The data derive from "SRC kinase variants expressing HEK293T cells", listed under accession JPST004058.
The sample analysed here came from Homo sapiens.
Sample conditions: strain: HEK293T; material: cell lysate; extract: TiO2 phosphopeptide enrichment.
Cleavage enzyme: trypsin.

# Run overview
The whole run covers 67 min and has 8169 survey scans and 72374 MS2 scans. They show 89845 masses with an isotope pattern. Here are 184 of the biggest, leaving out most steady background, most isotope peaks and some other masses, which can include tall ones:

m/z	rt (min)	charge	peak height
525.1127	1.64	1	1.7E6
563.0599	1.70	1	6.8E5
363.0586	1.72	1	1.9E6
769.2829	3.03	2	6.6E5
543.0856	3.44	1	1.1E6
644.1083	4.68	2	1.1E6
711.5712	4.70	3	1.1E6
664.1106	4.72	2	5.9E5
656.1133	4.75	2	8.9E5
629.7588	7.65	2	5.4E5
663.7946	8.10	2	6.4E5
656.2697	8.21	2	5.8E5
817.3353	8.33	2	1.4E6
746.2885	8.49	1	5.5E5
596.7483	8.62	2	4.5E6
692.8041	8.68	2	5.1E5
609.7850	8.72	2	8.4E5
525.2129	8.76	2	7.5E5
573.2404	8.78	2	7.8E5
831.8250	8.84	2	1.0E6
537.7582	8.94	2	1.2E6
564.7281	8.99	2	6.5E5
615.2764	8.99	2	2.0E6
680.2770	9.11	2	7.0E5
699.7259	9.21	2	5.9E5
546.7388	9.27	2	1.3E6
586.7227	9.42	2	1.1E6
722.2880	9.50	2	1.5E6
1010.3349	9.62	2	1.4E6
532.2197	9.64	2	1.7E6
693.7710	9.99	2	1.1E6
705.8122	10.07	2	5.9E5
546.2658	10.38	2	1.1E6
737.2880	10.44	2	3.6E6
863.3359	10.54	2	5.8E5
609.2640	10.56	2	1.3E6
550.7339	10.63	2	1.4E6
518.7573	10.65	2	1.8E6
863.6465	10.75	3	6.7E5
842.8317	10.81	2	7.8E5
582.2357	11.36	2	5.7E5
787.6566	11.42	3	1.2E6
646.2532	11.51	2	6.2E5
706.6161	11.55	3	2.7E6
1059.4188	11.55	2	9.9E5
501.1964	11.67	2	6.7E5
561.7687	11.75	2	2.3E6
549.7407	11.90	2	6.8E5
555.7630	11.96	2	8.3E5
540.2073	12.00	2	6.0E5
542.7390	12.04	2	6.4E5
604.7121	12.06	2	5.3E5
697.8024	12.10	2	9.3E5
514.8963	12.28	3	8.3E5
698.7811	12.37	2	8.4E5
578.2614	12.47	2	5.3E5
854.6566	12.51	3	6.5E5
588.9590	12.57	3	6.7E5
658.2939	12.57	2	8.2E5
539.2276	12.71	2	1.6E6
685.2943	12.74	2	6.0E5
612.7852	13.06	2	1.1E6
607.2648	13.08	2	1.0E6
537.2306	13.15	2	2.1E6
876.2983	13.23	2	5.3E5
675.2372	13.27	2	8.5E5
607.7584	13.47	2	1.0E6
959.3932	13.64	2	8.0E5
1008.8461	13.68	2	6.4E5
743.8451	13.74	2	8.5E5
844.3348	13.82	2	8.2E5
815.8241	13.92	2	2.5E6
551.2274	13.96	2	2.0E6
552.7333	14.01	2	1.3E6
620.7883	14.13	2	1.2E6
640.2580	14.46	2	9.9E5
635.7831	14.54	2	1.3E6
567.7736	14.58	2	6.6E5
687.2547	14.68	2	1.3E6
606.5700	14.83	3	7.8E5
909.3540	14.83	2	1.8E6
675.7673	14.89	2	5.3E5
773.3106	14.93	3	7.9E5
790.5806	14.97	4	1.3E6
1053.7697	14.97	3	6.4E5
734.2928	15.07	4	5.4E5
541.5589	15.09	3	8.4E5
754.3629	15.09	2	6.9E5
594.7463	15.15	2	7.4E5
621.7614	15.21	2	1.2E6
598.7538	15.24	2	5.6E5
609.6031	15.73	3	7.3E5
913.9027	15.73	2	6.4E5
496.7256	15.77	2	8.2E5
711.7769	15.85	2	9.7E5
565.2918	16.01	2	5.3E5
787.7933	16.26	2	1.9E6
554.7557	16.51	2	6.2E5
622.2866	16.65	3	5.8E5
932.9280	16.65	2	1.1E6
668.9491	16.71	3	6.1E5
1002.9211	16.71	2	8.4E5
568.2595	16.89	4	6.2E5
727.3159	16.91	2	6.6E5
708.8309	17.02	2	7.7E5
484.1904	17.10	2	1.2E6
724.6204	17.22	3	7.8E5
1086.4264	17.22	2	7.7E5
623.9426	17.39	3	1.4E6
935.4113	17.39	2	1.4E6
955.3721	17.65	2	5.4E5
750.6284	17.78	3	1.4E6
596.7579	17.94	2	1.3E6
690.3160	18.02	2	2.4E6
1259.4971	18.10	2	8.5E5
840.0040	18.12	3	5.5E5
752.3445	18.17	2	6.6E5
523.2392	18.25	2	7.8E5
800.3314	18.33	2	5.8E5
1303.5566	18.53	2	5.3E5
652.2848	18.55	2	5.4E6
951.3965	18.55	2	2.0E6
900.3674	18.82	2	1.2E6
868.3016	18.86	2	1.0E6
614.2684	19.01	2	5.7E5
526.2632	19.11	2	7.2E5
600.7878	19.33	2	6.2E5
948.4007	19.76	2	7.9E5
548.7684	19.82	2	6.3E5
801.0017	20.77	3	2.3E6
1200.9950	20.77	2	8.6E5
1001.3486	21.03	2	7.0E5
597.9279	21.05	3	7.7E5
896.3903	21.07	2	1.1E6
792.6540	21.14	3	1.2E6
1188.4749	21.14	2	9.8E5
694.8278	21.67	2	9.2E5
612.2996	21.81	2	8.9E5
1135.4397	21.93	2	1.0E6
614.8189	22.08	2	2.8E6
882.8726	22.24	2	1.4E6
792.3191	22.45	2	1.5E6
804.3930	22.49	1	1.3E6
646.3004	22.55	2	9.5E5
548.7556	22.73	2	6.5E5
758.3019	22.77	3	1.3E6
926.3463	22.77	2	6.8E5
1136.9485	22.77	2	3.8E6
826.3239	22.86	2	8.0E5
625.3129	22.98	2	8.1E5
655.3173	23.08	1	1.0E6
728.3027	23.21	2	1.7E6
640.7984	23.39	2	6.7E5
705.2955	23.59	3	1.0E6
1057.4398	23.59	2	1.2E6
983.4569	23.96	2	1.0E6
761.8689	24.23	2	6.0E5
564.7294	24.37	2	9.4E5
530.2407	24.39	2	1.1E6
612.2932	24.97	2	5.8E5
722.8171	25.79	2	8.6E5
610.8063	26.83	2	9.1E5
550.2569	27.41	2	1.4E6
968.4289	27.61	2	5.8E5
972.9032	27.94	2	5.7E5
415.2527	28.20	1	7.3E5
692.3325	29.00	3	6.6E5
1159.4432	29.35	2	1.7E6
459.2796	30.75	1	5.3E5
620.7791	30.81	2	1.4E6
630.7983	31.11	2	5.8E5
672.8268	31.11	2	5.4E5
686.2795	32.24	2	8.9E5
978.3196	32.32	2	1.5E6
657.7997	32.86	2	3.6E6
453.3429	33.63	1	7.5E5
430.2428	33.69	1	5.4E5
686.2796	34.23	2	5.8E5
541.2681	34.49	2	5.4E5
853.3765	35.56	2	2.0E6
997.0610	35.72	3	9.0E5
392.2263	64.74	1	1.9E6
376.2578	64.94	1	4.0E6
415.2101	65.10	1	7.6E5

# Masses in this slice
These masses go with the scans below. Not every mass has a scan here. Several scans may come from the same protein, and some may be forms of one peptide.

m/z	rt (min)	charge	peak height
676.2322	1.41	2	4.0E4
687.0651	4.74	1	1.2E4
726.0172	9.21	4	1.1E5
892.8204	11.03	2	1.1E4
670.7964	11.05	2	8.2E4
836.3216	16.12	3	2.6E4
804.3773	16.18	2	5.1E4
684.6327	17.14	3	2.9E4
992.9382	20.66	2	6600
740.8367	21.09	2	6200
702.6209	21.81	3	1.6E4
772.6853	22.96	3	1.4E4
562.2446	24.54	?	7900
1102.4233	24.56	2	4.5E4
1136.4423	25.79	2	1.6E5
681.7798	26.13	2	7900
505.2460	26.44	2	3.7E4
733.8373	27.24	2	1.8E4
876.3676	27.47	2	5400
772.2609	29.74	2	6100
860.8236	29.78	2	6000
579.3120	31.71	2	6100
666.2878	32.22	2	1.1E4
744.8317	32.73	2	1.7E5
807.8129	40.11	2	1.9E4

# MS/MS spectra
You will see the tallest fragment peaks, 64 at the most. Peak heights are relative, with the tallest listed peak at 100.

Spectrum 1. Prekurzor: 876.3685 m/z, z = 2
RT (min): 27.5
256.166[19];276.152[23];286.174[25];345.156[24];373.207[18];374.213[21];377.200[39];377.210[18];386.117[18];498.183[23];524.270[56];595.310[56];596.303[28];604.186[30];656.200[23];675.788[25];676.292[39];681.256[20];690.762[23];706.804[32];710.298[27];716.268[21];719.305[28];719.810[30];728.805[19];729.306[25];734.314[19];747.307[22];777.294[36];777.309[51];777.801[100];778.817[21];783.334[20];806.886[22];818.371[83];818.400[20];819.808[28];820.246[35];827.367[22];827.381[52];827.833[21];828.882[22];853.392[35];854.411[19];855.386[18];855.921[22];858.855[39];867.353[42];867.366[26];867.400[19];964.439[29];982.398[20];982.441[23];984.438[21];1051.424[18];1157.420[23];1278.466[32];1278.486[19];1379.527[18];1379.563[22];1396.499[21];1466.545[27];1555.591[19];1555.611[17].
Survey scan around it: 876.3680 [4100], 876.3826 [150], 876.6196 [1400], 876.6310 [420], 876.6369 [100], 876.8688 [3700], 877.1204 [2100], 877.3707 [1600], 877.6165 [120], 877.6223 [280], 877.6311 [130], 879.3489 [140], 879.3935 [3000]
Suggested sequence: VVSSTS[+79.9663]EEEEAFTEK
Confidence: very likely
Other possibilities: VVSST[+79.9663]SEEEEAFTEK - long shot
Interpreted peaks (first sequence):
mz,ion
276.152,y2
286.174,b3
373.207,b4
377.200,y3
524.270,y4
595.310,y5
681.256,y11-H2O^2
777.294,y13^2
827.381,p-H3PO4^2
853.392,y7
867.366,p-H2O^2
964.439,y8-H2O
982.441,y8
1157.420,b10
1278.486,y10
1379.527,y11
1466.545,y12

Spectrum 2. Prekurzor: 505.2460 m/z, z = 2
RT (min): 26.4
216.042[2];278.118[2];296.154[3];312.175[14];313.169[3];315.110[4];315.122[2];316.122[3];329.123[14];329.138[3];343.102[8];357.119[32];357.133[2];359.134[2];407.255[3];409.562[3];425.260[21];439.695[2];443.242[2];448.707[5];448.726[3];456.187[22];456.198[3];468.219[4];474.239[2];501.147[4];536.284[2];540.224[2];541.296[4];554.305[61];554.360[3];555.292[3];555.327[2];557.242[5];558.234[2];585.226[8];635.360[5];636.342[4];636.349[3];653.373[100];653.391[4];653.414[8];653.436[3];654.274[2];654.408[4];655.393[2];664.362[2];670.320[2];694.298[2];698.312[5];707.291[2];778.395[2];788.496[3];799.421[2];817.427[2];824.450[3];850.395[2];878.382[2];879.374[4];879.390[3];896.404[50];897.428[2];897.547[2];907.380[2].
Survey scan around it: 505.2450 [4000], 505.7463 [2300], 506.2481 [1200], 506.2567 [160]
Suggested sequence: LY[+79.9663]VELHR
Confidence: near certain
Interpreted peaks:
mz,ion
216.042,imm Y(ph)
312.175,y2
315.110,internal Y[+79.9663]V-CO
329.123,a2
343.102,internal Y[+79.9663]V
357.119,b2
425.260,y3
439.695,y6-H2O^2
448.707,y6^2
456.187,b3
536.284,y4-H2O
554.305,y4
585.226,b4
635.360,y5-H2O
636.349,y5-NH3
653.373,y5
670.320,a5
698.312,b5
878.382,y6-H2O
879.374,y6-NH3
896.404,y6

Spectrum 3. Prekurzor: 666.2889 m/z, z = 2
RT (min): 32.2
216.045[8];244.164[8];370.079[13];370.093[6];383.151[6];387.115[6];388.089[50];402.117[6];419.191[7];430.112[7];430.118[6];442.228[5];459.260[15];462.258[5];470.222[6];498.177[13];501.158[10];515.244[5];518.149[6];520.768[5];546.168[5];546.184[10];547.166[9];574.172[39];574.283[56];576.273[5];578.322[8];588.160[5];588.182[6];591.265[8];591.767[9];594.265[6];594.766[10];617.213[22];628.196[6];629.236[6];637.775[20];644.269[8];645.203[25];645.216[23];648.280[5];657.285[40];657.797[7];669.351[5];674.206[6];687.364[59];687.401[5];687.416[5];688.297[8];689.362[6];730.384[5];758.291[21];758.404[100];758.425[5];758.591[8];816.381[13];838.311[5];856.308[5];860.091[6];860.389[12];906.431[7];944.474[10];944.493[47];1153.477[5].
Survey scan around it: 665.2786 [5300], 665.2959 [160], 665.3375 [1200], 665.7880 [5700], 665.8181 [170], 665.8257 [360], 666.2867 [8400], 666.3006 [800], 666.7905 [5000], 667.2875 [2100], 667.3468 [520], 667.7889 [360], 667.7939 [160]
Suggested sequence: GSY[+79.9663]WAIDTNPK
Confidence: near certain
Interpreted peaks:
mz,ion
244.164,y2
370.079,b3-H2O
388.089,b3
430.118,internal Y[+79.9663]W
442.228,y4-NH3
459.260,y4
574.172,b4
574.283,y5
588.182,internal SY[+79.9663]WA
594.265,y9^2
617.213,a5
637.775,y10^2
645.203,b5
657.285,p-H2O^2
669.351,y6-H2O
687.364,y6
758.291,b6
758.404,y7
944.493,y8

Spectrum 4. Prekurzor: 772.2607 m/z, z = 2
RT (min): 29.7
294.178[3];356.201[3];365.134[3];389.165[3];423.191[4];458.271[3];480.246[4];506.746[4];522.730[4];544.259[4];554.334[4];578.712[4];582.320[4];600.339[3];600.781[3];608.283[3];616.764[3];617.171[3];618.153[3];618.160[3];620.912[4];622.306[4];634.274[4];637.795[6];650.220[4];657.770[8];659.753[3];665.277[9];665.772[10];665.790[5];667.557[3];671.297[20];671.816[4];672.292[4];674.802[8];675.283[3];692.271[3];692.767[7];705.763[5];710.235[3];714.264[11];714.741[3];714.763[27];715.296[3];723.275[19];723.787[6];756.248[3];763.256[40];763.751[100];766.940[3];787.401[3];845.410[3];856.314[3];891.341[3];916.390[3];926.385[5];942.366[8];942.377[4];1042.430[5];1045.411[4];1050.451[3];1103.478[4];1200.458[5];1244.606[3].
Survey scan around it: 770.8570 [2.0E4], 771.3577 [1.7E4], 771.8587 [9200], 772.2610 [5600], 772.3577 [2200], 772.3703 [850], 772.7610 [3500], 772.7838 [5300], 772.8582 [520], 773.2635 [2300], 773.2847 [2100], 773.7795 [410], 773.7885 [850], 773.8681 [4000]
Suggested sequence: QHS[+79.9663]SDS[+79.9663]FDDAFK
Confidence: toss-up
Other possibilities: QHSS[+79.9663]DS[+79.9663]FDDAFK - long shot; QHS[+79.9663]S[+79.9663]DSFDDAFK - long shot
Interpreted peaks (first sequence):
mz,ion
294.178,y2
480.246,y4
617.171,b5-H2O
618.153,b5-NH3
650.220,b11-H3PO4^2
723.275,p-H3PO4^2
763.256,p-H2O^2
763.751,p-NH3^2
891.341,y7-H2O
926.385,y8-H3PO4

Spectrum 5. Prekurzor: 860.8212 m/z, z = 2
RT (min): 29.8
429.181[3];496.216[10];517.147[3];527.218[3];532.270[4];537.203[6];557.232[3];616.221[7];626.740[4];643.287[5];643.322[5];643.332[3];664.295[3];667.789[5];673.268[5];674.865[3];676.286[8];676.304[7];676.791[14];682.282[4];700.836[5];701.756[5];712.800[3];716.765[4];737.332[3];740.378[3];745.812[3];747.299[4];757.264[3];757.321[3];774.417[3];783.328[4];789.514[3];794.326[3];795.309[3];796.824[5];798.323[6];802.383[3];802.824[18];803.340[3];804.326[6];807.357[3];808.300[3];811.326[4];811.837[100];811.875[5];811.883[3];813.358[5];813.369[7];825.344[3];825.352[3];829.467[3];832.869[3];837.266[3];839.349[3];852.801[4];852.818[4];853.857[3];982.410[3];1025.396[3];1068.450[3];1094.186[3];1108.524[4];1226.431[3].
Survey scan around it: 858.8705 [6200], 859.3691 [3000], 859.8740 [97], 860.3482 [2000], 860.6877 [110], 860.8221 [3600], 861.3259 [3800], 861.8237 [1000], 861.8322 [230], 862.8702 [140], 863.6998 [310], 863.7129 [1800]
Suggested sequence: S[+79.9663]SDPWSNSHFPHEN
Confidence: toss-up
Other possibilities: SS[+79.9663]DPWSNSHFPHEN - long shot
Interpreted peaks (first sequence):
mz,ion
496.216,y4
643.287,y5
667.789,y11-NH3^2
676.286,y11^2
745.812,b13-H3PO4^2
811.837,p-H3PO4^2
1068.450,y9

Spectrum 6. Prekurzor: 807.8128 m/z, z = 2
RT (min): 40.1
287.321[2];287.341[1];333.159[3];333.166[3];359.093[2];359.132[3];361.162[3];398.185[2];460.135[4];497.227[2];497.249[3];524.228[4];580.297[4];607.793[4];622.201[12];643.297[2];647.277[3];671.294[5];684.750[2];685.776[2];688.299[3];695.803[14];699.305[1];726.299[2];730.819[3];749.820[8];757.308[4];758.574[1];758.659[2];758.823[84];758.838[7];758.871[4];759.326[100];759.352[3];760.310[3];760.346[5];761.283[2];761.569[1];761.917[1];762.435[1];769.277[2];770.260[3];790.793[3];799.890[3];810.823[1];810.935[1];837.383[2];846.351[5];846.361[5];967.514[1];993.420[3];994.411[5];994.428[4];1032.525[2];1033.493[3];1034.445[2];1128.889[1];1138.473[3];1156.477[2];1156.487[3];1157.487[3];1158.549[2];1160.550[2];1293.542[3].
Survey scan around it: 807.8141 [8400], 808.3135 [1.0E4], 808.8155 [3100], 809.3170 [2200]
Suggested sequence: GS[+79.9663]PHYFSPFRPY[+79.9663]
Confidence: near certain
Interpreted peaks:
mz,ion
361.162,b4-H3PO4
398.185,internal PHY
524.228,b5-H3PO4
622.201,b5
647.277,y9^2
671.294,b6-H3PO4
695.803,y10^2
758.823,p-H3PO4^2
759.326,y5
769.277,b6
846.351,y6
993.420,y7
1138.473,y8-H2O
1156.487,y8
1157.487,y8 isotope
1158.549,b10-H3PO4
1293.542,y9

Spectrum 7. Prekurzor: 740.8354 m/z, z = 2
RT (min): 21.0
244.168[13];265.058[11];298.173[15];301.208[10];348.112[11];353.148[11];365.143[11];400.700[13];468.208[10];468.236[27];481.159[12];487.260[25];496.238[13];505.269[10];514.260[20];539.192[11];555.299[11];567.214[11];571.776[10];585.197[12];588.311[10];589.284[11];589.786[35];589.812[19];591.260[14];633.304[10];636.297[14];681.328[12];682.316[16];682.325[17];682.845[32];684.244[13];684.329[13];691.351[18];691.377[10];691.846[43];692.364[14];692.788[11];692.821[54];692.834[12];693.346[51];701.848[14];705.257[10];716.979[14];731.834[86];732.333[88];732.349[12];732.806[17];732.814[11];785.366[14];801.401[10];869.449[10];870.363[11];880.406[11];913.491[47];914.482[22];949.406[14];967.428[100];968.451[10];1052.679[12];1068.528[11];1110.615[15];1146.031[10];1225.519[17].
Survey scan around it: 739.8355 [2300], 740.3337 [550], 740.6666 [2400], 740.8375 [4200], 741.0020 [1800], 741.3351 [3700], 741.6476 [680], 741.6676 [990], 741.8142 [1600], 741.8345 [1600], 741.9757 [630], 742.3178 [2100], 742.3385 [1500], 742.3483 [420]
Suggested sequence: ESSPIPSPTS[+79.9663]DRK
Confidence: toss-up
Other possibilities: ESSPIPSPT[+79.9663]SDRK - long shot; ESSPIPS[+79.9663]PTSDRK - long shot
Interpreted peaks (first sequence):
mz,ion
487.260,y4-H3PO4
496.238,b5-H2O
514.260,b5
588.311,y5-H3PO4
589.284,y10^2
691.846,p-H3PO4^2
731.834,p-H2O^2
732.333,p-NH3^2
869.449,y8-H3PO4
870.363,y7
949.406,y8-H2O
967.428,y8

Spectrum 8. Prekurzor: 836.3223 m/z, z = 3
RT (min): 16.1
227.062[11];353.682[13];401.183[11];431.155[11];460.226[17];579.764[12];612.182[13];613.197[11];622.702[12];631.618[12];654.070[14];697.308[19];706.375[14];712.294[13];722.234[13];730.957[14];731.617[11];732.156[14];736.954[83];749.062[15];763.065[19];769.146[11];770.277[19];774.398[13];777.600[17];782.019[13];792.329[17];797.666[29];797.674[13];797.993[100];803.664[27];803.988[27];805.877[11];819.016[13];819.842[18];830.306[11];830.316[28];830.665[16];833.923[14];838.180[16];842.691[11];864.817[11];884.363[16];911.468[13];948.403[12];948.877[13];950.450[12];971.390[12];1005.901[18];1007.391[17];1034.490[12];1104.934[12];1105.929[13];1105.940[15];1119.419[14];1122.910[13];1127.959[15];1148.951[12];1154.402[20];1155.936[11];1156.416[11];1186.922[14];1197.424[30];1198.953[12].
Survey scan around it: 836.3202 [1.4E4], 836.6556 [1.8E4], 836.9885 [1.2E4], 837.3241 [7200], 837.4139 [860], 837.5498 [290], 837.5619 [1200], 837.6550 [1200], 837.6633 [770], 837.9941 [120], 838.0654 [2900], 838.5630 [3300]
Suggested sequence: LSS[+79.9663]EDEEEDEAEDDQSEASGKK
Confidence: likely
Other possibilities: LS[+79.9663]SEDEEEDEAEDDQSEASGKK - long shot
Interpreted peaks (first sequence):
mz,ion
612.182,b5
697.308,y13^2
706.375,y7
803.664,p-H3PO4^3
830.316,p-H2O^3
948.403,y17^2
1005.901,y18^2
1104.934,y20-H3PO4^2
1197.424,y21^2

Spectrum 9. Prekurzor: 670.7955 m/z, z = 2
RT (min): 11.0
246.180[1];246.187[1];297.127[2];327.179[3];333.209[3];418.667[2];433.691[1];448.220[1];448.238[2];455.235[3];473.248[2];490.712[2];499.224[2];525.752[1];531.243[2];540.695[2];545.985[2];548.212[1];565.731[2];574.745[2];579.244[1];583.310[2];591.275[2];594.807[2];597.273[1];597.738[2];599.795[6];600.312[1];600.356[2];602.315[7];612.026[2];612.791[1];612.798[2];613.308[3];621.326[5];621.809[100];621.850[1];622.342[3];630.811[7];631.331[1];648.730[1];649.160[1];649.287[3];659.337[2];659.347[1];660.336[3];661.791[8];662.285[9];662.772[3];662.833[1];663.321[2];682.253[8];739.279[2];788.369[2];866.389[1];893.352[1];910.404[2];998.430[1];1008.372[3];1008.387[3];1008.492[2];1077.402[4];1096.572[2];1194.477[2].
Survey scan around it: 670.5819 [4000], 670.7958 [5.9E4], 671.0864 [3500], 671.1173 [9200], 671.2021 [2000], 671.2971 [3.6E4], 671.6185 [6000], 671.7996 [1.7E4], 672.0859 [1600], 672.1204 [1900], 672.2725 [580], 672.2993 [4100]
Suggested sequence: RTS[+79.9663]QEGPGDSVK
Confidence: likely
Other possibilities: RT[+79.9663]SQEGPGDSVK - long shot
Interpreted peaks (first sequence):
mz,ion
246.180,y2
327.179,b3-H3PO4
333.209,y3
418.667,b7^2
448.238,y4
455.235,b4-H3PO4
499.224,b10-H3PO4^2
548.212,b10^2
597.738,b11^2
602.315,y6
621.809,p-H3PO4^2
659.337,y7
661.791,p-H2O^2
662.285,p-NH3^2
682.253,b5
739.279,b6
788.369,y8
893.352,b8
910.404,b9-H3PO4
1008.372,b9
1077.402,b10-H2O
1194.477,b11

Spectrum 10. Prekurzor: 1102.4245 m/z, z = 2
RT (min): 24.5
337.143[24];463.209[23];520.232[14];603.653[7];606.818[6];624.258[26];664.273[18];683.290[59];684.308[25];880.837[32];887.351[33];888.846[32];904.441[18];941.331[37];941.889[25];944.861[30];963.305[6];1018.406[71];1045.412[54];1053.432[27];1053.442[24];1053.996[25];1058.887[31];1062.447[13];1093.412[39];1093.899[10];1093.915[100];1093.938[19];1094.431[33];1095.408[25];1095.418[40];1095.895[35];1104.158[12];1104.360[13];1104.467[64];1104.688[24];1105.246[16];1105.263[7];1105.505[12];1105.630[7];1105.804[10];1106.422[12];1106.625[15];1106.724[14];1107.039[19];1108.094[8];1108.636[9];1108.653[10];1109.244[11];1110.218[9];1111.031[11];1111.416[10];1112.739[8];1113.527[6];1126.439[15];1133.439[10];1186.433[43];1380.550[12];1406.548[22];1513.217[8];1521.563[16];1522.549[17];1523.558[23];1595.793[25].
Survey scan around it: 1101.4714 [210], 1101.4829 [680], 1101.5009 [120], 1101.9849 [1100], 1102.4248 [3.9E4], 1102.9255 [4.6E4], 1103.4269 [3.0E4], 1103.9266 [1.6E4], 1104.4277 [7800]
Suggested sequence: DAEDAIYGRN[+0.9840]GY[+79.9663]DYGQC[+57.0215]R
Confidence: toss-up
Interpreted peaks:
mz,ion
463.209,y3
520.232,y4
683.290,y5
887.351,y14^2
944.861,y15^2
1053.432,p-H3PO4^2
1093.412,p-H2O^2
1093.915,p-NH3^2
1406.548,b12
1521.563,b13

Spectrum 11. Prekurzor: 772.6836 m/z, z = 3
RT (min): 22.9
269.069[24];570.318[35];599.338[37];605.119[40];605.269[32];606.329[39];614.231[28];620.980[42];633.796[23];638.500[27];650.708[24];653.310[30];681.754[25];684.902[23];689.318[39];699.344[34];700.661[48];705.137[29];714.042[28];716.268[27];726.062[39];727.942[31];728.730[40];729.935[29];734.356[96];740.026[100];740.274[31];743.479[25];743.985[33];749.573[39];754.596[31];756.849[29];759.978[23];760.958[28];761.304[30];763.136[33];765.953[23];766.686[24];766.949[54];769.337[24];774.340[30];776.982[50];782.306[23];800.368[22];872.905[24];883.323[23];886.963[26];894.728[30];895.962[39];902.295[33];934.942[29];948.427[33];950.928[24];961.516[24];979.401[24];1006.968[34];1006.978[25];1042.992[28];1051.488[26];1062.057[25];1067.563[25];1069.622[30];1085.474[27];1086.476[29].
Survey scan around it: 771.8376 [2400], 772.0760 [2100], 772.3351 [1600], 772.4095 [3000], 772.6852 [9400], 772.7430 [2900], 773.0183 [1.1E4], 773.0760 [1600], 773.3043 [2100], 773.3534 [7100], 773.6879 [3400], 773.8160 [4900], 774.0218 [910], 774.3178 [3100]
Suggested sequence: SESGSPSAGGHS[+79.9663]KPPHS[+79.9663]PLVLK
Confidence: long shot
Other possibilities: SESGSPS[+79.9663]AGGHSKPPHS[+79.9663]PLVLK - long shot
Interpreted peaks (first sequence):
mz,ion
700.661,y20^3
740.026,p-H3PO4^3
766.686,p-H2O^3
782.306,b16-NH3^2
934.942,y17^2
979.401,b19^2
1006.968,y19^2
1067.563,y9
1085.474,b21^2

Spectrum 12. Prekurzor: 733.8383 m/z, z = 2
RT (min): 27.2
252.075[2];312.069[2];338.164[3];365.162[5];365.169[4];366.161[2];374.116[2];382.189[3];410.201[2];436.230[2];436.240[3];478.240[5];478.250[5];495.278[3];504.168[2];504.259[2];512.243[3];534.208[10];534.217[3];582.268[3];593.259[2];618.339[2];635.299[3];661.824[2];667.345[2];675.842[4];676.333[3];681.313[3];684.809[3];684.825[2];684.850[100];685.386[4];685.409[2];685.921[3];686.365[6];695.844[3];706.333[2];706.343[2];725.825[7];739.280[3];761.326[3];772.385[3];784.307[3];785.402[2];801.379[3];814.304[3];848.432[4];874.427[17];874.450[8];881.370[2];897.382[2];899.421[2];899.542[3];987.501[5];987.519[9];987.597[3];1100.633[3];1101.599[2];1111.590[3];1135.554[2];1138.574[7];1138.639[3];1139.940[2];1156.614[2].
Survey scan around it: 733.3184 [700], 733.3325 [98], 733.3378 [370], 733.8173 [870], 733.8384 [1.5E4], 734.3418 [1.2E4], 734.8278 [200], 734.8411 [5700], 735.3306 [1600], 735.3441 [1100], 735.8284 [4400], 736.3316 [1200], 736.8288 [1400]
Suggested sequence: no peptide assigned

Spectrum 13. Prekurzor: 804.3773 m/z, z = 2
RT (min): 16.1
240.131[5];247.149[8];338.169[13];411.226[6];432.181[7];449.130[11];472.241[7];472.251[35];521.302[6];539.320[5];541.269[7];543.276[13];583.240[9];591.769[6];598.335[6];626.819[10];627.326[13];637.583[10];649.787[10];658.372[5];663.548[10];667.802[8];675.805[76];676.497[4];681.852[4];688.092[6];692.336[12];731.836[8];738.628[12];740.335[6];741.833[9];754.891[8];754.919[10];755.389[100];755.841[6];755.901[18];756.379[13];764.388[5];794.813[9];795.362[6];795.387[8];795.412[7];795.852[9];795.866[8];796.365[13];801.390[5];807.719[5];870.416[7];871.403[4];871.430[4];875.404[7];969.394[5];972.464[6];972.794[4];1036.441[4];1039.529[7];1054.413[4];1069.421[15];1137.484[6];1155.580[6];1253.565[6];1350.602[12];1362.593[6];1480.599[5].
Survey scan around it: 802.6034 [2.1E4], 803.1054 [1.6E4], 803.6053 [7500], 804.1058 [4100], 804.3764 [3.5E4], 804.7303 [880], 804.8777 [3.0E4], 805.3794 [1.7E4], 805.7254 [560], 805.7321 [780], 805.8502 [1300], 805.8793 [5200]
Suggested sequence: KEPAITSQNS[+79.9663]PEAR
Confidence: likely
Other possibilities: KEPAITS[+79.9663]QNSPEAR - long shot; KEPAIT[+79.9663]SQNSPEAR - long shot
Interpreted peaks (first sequence):
mz,ion
240.131,b2-H2O
338.169,b3-NH3
411.226,internal EPAI
432.181,y7-H2O^2
472.251,y4
521.302,b5-H2O
539.320,b5
541.269,y5-H3PO4
583.240,y10-NH3^2
591.769,y10^2
626.819,y12-H3PO4^2
627.326,y12-H3PO4^2 isotope
675.805,y12^2
740.335,y13^2
755.389,p-H3PO4^2
795.362,p-H2O^2
795.866,p-NH3^2
796.365,p-NH3^2 isotope
870.416,y8-H3PO4
1069.421,y9
1155.580,y11-H3PO4
1253.565,y11
1350.602,y12
1362.593,b12

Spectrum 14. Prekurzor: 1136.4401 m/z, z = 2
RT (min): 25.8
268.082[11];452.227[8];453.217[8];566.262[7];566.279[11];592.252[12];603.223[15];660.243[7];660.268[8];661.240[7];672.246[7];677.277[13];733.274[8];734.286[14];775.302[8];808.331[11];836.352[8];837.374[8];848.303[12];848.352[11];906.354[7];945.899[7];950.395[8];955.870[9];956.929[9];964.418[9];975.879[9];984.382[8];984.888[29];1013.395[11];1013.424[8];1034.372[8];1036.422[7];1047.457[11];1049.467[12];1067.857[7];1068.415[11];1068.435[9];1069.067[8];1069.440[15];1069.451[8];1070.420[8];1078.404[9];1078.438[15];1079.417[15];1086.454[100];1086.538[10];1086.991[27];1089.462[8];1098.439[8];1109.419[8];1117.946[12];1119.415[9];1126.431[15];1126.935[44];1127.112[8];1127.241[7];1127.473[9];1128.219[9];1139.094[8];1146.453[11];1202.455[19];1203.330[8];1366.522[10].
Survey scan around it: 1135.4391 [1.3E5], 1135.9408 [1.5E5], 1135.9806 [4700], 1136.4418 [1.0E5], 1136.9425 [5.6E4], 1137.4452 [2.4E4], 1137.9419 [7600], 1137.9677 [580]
Suggested sequence: no peptide assigned

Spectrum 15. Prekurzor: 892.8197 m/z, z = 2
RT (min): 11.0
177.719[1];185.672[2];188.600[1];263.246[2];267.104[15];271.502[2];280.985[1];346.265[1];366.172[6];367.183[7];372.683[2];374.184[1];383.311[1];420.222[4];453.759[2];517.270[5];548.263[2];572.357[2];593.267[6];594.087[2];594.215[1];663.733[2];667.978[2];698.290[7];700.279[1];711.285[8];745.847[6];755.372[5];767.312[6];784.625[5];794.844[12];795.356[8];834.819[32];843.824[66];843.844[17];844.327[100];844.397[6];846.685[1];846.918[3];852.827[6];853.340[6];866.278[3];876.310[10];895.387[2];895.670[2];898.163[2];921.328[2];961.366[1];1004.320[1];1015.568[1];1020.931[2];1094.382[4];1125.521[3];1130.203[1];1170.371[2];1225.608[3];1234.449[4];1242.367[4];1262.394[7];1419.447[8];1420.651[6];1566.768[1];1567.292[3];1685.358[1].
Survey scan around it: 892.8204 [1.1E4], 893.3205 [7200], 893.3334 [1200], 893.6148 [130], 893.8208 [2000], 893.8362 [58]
Suggested sequence: HEVSAS[+79.9663]TQS[+79.9663]T[+79.9663]PASSR
Confidence: toss-up
Other possibilities: HEVS[+79.9663]ASTQS[+79.9663]T[+79.9663]PASSR - long shot
Interpreted peaks (first sequence):
mz,ion
267.104,b2
366.172,b3
420.222,y4
517.270,y5
593.267,b6-H3PO4
698.290,y6
767.312,y7-H3PO4
843.824,p-H3PO4^2
844.327,p-H3PO4^2 isotope
1094.382,y9
1170.371,b10-H3PO4
1234.449,y11-H3PO4
1419.447,y12

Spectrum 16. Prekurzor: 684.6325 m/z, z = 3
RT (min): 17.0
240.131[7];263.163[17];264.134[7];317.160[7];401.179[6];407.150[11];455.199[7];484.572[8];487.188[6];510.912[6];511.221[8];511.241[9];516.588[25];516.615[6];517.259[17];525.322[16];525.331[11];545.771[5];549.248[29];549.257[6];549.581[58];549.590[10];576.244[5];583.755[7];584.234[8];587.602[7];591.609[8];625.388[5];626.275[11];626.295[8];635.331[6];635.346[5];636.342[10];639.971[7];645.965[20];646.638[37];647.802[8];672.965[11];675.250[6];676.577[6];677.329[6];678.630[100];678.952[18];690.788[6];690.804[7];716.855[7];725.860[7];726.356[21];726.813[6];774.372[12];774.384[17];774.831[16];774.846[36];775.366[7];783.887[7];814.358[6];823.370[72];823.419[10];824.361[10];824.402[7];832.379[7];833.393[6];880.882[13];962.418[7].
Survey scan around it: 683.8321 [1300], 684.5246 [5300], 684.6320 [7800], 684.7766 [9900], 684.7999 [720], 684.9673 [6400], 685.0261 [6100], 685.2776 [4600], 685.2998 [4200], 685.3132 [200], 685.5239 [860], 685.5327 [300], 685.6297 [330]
Suggested sequence: QYDPPAESQQSES[+79.9663]PPRR
Confidence: likely
Other possibilities: QYDPPAESQQS[+79.9663]ESPPRR - long shot; QYDPPAES[+79.9663]QQSESPPRR - long shot
Interpreted peaks (first sequence):
mz,ion
263.163,y4^2
264.134,a2
407.150,b3
487.188,b4-NH3
525.322,y4
549.248,y14^3
584.234,b5-NH3
626.275,y10^2
677.329,y12-H3PO4^2
678.630,p-H2O^3
678.952,p-NH3^3
690.804,y11^2
725.860,y13-H3PO4^2
774.384,y14-H3PO4^2
774.846,y13^2
814.358,y14-H2O^2
823.370,y14^2
880.882,y15^2
962.418,y16^2

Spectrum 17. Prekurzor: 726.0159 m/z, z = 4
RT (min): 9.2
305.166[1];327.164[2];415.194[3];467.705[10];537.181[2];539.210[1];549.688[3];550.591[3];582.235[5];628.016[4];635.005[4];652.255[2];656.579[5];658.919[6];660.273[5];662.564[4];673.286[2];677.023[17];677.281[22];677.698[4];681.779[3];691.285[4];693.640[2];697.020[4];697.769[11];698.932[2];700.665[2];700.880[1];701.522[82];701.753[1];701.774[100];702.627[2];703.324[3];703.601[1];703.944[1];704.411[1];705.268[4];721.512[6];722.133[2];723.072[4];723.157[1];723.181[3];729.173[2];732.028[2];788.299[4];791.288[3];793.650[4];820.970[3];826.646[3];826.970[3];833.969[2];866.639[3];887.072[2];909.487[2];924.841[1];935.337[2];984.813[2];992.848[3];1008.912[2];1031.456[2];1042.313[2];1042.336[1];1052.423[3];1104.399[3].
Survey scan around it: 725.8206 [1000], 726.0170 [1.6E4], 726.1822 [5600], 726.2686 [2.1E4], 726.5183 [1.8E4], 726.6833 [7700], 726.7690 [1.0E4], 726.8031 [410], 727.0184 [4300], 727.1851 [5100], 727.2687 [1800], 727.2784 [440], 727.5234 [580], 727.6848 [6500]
Suggested sequence: not identified

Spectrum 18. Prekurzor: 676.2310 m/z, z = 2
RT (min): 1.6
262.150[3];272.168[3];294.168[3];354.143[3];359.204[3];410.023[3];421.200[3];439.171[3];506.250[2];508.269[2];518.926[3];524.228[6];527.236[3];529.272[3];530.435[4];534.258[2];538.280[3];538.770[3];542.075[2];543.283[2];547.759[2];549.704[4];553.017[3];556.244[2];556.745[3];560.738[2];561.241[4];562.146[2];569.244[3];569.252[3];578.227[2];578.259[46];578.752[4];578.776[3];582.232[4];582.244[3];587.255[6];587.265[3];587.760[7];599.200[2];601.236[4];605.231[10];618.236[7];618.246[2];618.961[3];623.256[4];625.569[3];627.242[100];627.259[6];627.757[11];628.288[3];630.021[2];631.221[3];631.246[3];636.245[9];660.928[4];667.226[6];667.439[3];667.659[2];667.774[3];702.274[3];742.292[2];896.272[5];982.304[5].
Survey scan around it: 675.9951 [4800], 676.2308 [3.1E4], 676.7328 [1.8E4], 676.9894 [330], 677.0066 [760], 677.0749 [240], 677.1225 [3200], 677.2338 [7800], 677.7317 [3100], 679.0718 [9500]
Suggested sequence: RGDS[+79.9663]QEC[+57.0215]S[+79.9663]PR
Confidence: very likely
Interpreted peaks:
mz,ion
272.168,y2
439.171,y3
599.200,y4
627.242,p-H3PO4^2
667.226,p-H2O^2
896.272,b7-NH3
982.304,b8-H3PO4

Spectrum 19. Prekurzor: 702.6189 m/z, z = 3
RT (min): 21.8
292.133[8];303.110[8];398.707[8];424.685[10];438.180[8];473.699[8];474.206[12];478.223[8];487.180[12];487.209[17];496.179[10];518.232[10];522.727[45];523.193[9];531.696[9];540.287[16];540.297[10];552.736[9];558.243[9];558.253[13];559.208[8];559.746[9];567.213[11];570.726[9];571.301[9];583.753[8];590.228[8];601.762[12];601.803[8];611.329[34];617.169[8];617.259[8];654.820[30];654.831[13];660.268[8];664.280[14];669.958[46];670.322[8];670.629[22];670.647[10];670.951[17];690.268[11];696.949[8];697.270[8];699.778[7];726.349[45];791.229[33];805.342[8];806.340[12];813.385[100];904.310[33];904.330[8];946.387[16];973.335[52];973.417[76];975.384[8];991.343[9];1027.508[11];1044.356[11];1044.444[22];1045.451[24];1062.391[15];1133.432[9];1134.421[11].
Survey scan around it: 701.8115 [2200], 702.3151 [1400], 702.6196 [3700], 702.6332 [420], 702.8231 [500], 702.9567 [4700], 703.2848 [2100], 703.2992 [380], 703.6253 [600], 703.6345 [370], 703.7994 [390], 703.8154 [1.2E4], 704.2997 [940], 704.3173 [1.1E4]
Suggested sequence: HQQDS[+79.9663]DLSAAC[+57.0215]SDADLHR
Confidence: near certain
Interpreted peaks:
mz,ion
303.110,internal AAC[+57.0215]
487.180,b8-H2O^2
487.209,y8^2
496.179,b8^2
518.232,b10-H3PO4^2
522.727,y9^2
523.193,b9-NH3^2
531.696,b9^2
540.287,y4
558.253,y10^2
567.213,b10^2
601.762,y11^2
611.329,y5
669.958,p-H3PO4^3
696.949,p-NH3^3
726.349,y6
791.229,b6
806.340,b7-H3PO4
813.385,y7
904.310,b7
973.335,b8-H2O
973.417,y8
991.343,b8
1044.444,y9
1045.451,y9 isotope
1062.391,b9
1133.432,b10

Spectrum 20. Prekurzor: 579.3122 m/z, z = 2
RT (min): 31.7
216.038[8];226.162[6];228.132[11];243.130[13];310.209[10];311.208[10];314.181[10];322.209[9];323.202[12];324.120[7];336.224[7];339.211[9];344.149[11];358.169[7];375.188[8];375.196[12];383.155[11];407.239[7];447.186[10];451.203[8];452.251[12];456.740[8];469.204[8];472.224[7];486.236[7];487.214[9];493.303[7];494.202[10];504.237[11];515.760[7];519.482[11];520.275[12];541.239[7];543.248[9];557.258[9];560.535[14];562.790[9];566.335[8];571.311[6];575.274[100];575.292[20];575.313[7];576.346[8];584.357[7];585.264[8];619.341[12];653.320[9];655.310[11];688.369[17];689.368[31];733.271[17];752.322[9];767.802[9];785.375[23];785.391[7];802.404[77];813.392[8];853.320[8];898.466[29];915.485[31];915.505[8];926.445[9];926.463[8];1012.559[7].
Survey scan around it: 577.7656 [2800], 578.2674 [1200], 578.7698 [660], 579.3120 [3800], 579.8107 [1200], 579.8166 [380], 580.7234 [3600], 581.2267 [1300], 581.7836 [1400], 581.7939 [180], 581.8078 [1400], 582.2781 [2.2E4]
Suggested sequence: ELLNLAENNK
Confidence: near certain
Interpreted peaks:
mz,ion
228.132,internal LN
243.130,b2
358.169,y3-NH3
375.196,y3
452.251,b4-H2O
487.214,y4-NH3
504.237,y4
557.258,y5-H2O
575.274,y5
785.375,y7-NH3
802.404,y7
898.466,y8-NH3
915.485,y8

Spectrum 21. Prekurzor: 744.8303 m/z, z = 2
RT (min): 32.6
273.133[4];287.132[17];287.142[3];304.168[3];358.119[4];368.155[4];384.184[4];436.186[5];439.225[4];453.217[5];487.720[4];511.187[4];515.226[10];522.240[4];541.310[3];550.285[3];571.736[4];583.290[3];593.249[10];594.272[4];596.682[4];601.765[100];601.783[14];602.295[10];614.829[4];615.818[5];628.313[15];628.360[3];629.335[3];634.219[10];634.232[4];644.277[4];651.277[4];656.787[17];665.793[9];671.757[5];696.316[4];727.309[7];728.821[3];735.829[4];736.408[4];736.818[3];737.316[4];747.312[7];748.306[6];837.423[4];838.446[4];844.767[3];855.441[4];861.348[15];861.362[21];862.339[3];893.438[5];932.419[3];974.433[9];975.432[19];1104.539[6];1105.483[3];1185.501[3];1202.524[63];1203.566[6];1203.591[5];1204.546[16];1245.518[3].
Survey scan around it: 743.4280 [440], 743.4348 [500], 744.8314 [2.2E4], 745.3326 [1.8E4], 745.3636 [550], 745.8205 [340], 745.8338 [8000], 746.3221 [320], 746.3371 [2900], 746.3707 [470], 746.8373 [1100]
Suggested sequence: TGQPMINLY[+79.9663]TDR
Confidence: very likely
Interpreted peaks:
mz,ion
287.132,b3
384.184,b4
487.720,y7^2
515.226,b5
593.249,y9-NH3^2
601.765,y9^2
628.313,b6
634.219,y4
656.787,y10-H2O^2
665.793,y10^2
735.829,p-H2O^2
747.312,y5
837.423,b8-H2O
855.441,b8
861.348,y6
974.433,y7
1105.483,y8
1185.501,y9-NH3
1202.524,y9

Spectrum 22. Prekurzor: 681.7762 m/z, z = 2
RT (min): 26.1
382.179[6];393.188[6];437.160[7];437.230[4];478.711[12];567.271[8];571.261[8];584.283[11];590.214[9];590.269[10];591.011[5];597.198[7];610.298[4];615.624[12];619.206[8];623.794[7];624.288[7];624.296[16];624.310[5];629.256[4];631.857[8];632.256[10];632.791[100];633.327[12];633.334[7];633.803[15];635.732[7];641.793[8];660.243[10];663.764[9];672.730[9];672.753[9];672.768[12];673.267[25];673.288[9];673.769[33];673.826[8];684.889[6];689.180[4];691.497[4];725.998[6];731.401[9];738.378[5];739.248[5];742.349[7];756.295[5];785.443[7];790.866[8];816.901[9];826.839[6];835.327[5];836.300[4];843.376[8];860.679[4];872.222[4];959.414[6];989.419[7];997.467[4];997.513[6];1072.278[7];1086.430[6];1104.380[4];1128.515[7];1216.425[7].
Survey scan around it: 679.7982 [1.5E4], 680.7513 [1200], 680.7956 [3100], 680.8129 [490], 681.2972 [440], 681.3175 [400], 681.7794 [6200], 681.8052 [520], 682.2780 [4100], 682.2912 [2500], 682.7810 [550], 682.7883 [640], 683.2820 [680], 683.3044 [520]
Suggested sequence: DRNS[+79.9663]WGGFSEK
Confidence: very likely
Interpreted peaks:
mz,ion
567.271,y5
624.296,y6
632.791,p-H3PO4^2
672.768,p-H2O^2
673.267,p-NH3^2
673.769,p-NH3^2 isotope
739.248,b5
989.419,b9-H3PO4
1216.425,b10

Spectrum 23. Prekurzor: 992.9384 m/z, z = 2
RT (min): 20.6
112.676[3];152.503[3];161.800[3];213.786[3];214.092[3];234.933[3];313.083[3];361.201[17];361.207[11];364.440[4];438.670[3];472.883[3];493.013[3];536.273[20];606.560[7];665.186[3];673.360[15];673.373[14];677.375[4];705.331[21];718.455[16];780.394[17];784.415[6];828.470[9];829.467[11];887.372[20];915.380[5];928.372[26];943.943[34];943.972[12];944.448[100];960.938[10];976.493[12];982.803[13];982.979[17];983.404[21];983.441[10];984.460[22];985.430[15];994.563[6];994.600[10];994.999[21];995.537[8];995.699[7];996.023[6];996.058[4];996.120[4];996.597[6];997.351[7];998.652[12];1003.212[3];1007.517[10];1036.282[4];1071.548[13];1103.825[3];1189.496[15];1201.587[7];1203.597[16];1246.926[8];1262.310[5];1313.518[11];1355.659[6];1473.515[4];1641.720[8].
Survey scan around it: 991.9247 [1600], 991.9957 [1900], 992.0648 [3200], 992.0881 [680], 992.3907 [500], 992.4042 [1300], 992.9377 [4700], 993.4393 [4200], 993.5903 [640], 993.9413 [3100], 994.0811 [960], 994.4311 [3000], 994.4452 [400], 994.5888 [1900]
Suggested sequence: VGM[+15.9949]VETNS[+79.9663]QDRPVDDVK
Confidence: likely
Other possibilities: VGM[+15.9949]VET[+79.9663]NSQDRPVDDVK - long shot
Interpreted peaks (first sequence):
mz,ion
361.207,y3
536.273,y9^2
828.470,y7
943.943,p-H3PO4^2
960.938,p-CH4SO^2
1071.548,y9
1313.518,b11
1355.659,y12-H3PO4
1641.720,b15-H3PO4

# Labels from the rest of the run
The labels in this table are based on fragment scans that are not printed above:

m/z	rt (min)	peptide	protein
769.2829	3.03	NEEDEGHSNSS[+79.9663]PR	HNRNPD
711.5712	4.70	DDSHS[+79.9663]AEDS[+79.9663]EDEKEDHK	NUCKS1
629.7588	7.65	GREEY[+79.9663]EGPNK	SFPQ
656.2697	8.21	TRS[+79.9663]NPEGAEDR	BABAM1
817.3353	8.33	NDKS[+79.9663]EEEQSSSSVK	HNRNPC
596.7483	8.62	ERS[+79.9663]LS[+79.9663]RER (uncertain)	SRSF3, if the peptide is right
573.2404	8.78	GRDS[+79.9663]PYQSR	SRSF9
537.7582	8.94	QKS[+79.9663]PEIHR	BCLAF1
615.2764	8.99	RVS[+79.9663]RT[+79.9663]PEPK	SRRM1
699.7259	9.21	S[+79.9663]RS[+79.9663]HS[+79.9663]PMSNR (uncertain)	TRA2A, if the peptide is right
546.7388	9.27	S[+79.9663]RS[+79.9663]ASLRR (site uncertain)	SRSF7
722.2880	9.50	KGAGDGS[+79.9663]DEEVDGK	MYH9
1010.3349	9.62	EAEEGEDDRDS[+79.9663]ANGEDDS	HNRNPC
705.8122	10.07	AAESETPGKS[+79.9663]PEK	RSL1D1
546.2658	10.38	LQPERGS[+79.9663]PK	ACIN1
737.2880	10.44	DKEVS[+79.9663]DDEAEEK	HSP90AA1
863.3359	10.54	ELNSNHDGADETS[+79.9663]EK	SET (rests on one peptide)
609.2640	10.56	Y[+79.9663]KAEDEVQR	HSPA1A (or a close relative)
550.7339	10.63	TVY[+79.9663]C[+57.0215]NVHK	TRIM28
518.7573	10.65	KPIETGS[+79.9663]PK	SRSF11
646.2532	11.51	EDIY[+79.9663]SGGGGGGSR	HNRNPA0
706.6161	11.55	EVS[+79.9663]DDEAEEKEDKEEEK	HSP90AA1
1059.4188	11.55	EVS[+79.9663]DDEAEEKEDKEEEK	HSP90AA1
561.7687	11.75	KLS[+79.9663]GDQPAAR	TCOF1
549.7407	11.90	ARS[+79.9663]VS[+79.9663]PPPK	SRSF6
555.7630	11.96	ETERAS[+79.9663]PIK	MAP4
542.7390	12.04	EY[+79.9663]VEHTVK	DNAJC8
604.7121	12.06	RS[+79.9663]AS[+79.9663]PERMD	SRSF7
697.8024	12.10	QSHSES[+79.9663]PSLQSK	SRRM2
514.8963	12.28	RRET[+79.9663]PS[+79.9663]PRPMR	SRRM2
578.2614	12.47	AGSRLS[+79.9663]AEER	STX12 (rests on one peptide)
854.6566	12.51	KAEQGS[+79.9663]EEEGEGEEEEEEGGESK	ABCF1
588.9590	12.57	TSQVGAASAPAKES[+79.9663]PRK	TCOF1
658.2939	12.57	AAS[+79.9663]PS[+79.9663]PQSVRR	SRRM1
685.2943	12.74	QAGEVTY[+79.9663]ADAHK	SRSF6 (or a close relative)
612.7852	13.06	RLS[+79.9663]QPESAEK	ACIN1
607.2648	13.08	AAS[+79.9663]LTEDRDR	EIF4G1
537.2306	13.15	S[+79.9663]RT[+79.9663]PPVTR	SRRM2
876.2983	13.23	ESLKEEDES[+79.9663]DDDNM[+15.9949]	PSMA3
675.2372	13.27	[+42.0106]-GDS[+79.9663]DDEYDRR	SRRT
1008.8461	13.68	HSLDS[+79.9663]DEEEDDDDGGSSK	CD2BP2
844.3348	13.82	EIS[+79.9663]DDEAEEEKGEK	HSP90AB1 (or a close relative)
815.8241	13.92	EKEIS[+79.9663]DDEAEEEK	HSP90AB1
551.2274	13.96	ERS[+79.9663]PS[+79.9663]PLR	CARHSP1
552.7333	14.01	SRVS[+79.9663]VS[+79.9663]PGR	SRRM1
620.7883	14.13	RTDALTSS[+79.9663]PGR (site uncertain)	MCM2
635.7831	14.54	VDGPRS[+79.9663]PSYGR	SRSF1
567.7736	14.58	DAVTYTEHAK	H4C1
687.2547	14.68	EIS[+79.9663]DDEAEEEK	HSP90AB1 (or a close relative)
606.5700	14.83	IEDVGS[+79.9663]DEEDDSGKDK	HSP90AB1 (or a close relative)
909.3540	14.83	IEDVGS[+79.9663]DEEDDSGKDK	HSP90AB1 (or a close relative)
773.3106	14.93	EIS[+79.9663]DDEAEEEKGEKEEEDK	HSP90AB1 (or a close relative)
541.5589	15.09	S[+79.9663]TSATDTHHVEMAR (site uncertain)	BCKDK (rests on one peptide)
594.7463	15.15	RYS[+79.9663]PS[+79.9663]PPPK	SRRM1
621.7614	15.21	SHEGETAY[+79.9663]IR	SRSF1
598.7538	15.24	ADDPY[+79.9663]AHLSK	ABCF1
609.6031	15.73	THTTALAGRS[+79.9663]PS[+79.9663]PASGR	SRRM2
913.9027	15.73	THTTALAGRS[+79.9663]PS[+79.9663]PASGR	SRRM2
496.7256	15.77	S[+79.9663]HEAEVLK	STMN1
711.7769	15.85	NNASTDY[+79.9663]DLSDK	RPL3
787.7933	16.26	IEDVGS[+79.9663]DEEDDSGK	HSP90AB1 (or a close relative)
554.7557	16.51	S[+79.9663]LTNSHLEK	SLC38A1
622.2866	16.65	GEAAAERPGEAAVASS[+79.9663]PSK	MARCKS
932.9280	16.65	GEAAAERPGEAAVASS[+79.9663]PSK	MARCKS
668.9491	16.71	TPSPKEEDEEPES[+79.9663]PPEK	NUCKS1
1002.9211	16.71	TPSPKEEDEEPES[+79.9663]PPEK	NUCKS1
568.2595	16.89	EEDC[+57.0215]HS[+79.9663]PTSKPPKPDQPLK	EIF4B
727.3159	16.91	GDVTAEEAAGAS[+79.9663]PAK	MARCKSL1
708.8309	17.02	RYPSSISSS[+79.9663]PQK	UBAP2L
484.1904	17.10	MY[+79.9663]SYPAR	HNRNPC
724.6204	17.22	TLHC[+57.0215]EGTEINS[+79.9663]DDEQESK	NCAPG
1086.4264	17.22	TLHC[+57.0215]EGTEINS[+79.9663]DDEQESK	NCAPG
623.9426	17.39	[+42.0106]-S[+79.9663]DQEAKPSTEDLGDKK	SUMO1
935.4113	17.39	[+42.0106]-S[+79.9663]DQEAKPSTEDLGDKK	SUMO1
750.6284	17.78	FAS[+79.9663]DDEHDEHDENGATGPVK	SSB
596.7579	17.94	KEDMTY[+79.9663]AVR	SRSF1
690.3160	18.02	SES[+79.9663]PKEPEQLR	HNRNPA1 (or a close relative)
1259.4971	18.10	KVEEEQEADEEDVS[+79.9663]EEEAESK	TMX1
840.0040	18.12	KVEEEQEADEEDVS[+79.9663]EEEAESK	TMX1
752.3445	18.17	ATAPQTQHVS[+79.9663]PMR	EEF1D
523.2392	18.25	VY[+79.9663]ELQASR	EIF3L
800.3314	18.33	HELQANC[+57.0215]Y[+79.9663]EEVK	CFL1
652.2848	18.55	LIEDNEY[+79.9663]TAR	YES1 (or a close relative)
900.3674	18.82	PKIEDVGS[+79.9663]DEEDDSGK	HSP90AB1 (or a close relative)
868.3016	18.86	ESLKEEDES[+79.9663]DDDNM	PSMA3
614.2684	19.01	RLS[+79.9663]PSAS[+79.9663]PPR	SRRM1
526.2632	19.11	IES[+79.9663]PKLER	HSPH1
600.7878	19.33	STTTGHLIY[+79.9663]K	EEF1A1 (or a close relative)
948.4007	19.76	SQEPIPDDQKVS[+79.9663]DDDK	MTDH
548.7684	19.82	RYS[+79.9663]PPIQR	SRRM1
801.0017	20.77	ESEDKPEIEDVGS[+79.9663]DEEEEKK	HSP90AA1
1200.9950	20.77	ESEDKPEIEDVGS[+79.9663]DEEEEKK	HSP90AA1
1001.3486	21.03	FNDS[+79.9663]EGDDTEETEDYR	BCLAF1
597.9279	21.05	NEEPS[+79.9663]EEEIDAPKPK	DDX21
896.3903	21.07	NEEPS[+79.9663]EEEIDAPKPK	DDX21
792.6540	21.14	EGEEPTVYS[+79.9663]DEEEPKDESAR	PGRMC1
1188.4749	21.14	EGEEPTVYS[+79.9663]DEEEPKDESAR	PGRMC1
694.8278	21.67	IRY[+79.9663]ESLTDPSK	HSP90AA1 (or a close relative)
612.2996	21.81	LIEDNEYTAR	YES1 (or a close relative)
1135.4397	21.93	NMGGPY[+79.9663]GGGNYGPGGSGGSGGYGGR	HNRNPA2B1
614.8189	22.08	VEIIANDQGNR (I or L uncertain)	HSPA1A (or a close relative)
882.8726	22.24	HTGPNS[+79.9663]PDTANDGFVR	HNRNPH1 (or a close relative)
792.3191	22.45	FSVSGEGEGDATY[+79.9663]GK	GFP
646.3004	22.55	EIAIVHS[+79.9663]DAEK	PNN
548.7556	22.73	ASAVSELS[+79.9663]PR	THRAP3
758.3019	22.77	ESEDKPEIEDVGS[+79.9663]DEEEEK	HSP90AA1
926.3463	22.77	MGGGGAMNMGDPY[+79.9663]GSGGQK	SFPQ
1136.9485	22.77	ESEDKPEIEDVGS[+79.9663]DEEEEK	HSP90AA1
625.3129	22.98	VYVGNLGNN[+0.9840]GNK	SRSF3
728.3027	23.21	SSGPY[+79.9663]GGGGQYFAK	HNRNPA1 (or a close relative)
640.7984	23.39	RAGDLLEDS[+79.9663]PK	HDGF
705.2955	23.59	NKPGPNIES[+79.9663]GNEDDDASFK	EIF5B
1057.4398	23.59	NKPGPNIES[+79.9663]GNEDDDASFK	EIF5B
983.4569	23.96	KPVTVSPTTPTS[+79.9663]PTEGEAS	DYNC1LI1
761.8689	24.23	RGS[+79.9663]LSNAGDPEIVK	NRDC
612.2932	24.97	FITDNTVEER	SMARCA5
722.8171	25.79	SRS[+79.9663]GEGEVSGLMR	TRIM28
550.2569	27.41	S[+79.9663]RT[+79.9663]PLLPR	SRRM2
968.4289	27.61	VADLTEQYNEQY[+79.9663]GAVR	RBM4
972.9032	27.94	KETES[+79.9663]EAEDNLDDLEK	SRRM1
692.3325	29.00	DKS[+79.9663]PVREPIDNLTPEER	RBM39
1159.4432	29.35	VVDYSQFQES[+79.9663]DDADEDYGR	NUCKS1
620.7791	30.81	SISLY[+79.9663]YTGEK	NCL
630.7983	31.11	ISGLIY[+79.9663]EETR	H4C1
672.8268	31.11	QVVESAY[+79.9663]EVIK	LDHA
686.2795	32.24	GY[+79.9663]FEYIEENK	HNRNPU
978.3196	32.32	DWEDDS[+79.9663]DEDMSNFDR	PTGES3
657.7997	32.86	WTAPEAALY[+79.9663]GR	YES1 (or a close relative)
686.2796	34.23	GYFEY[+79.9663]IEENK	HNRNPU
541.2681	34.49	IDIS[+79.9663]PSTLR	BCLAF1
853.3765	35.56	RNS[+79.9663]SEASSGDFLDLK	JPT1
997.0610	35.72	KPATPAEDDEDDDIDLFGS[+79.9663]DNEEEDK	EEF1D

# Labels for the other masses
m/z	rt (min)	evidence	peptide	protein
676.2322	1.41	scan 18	RGDS[+79.9663]QEC[+57.0215]S[+79.9663]PR	CHAF1A
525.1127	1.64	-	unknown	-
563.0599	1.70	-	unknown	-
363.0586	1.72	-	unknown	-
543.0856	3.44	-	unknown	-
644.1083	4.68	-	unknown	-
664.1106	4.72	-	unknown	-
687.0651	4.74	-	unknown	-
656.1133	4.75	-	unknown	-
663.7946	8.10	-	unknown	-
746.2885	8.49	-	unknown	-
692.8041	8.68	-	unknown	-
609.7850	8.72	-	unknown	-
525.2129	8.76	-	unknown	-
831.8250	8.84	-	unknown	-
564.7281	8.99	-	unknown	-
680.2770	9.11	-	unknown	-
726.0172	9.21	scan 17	unknown	-
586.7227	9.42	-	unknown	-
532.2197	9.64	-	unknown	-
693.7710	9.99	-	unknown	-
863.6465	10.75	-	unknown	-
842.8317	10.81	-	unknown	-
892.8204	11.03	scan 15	HEVSAS[+79.9663]TQS[+79.9663]T[+79.9663]PASSR (uncertain)	SPTBN1, if the peptide is right
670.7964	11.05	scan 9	RTS[+79.9663]QEGPGDSVK (site uncertain)	KLC4
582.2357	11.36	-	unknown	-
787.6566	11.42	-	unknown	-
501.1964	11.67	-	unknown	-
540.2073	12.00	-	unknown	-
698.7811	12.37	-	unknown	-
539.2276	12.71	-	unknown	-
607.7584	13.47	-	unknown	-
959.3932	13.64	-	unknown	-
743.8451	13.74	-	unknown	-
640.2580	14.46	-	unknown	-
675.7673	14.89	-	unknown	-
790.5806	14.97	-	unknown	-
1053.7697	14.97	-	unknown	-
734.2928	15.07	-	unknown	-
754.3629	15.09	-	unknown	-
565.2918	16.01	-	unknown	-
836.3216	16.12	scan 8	LSS[+79.9663]EDEEEDEAEDDQSEASGKK (site uncertain)	NGDN
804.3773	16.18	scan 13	KEPAITSQNS[+79.9663]PEAR (site uncertain)	TCEA1
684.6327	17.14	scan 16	QYDPPAESQQSES[+79.9663]PPRR (site uncertain)	KLC3
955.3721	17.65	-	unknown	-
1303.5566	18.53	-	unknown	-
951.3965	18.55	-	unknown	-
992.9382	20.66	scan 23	VGM[+15.9949]VETNS[+79.9663]QDRPVDDVK (site uncertain)	PPIL1
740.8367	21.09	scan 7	ESSPIPSPTS[+79.9663]DRK (site uncertain)	SPTBN1
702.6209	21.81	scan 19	HQQDS[+79.9663]DLSAAC[+57.0215]SDADLHR	USP42
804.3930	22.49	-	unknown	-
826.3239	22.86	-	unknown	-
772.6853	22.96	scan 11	SESGSPSAGGHS[+79.9663]KPPHS[+79.9663]PLVLK (only a guess)	MYC, if the peptide is right
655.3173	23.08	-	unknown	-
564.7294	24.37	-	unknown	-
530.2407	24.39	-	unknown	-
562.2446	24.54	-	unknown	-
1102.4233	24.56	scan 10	DAEDAIYGRN[+0.9840]GY[+79.9663]DYGQC[+57.0215]R (only a guess)	SRSF9, if the peptide is right
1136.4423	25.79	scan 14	unknown	-
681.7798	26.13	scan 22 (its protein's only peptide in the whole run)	DRNS[+79.9663]WGGFSEK	ATL1 (rests on one peptide)
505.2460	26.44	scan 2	LY[+79.9663]VELHR	UBXN1
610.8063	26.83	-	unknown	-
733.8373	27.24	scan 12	unknown	-
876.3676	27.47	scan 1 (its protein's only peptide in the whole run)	VVSSTS[+79.9663]EEEEAFTEK (site uncertain)	OXR1 (rests on one peptide)
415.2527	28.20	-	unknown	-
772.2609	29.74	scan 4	QHS[+79.9663]SDS[+79.9663]FDDAFK (site uncertain)	CMTR1
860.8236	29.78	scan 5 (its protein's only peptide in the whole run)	S[+79.9663]SDPWSNSHFPHEN (site uncertain)	TMEM131 (rests on one peptide)
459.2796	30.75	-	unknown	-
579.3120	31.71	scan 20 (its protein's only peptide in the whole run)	ELLNLAENNK	TATDN1 (rests on one peptide)
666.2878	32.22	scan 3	GSY[+79.9663]WAIDTNPK	FOXJ3
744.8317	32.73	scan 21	TGQPMINLY[+79.9663]TDR	FUS
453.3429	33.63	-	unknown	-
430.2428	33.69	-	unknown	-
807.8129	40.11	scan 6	GS[+79.9663]PHYFSPFRPY[+79.9663]	SRSF9
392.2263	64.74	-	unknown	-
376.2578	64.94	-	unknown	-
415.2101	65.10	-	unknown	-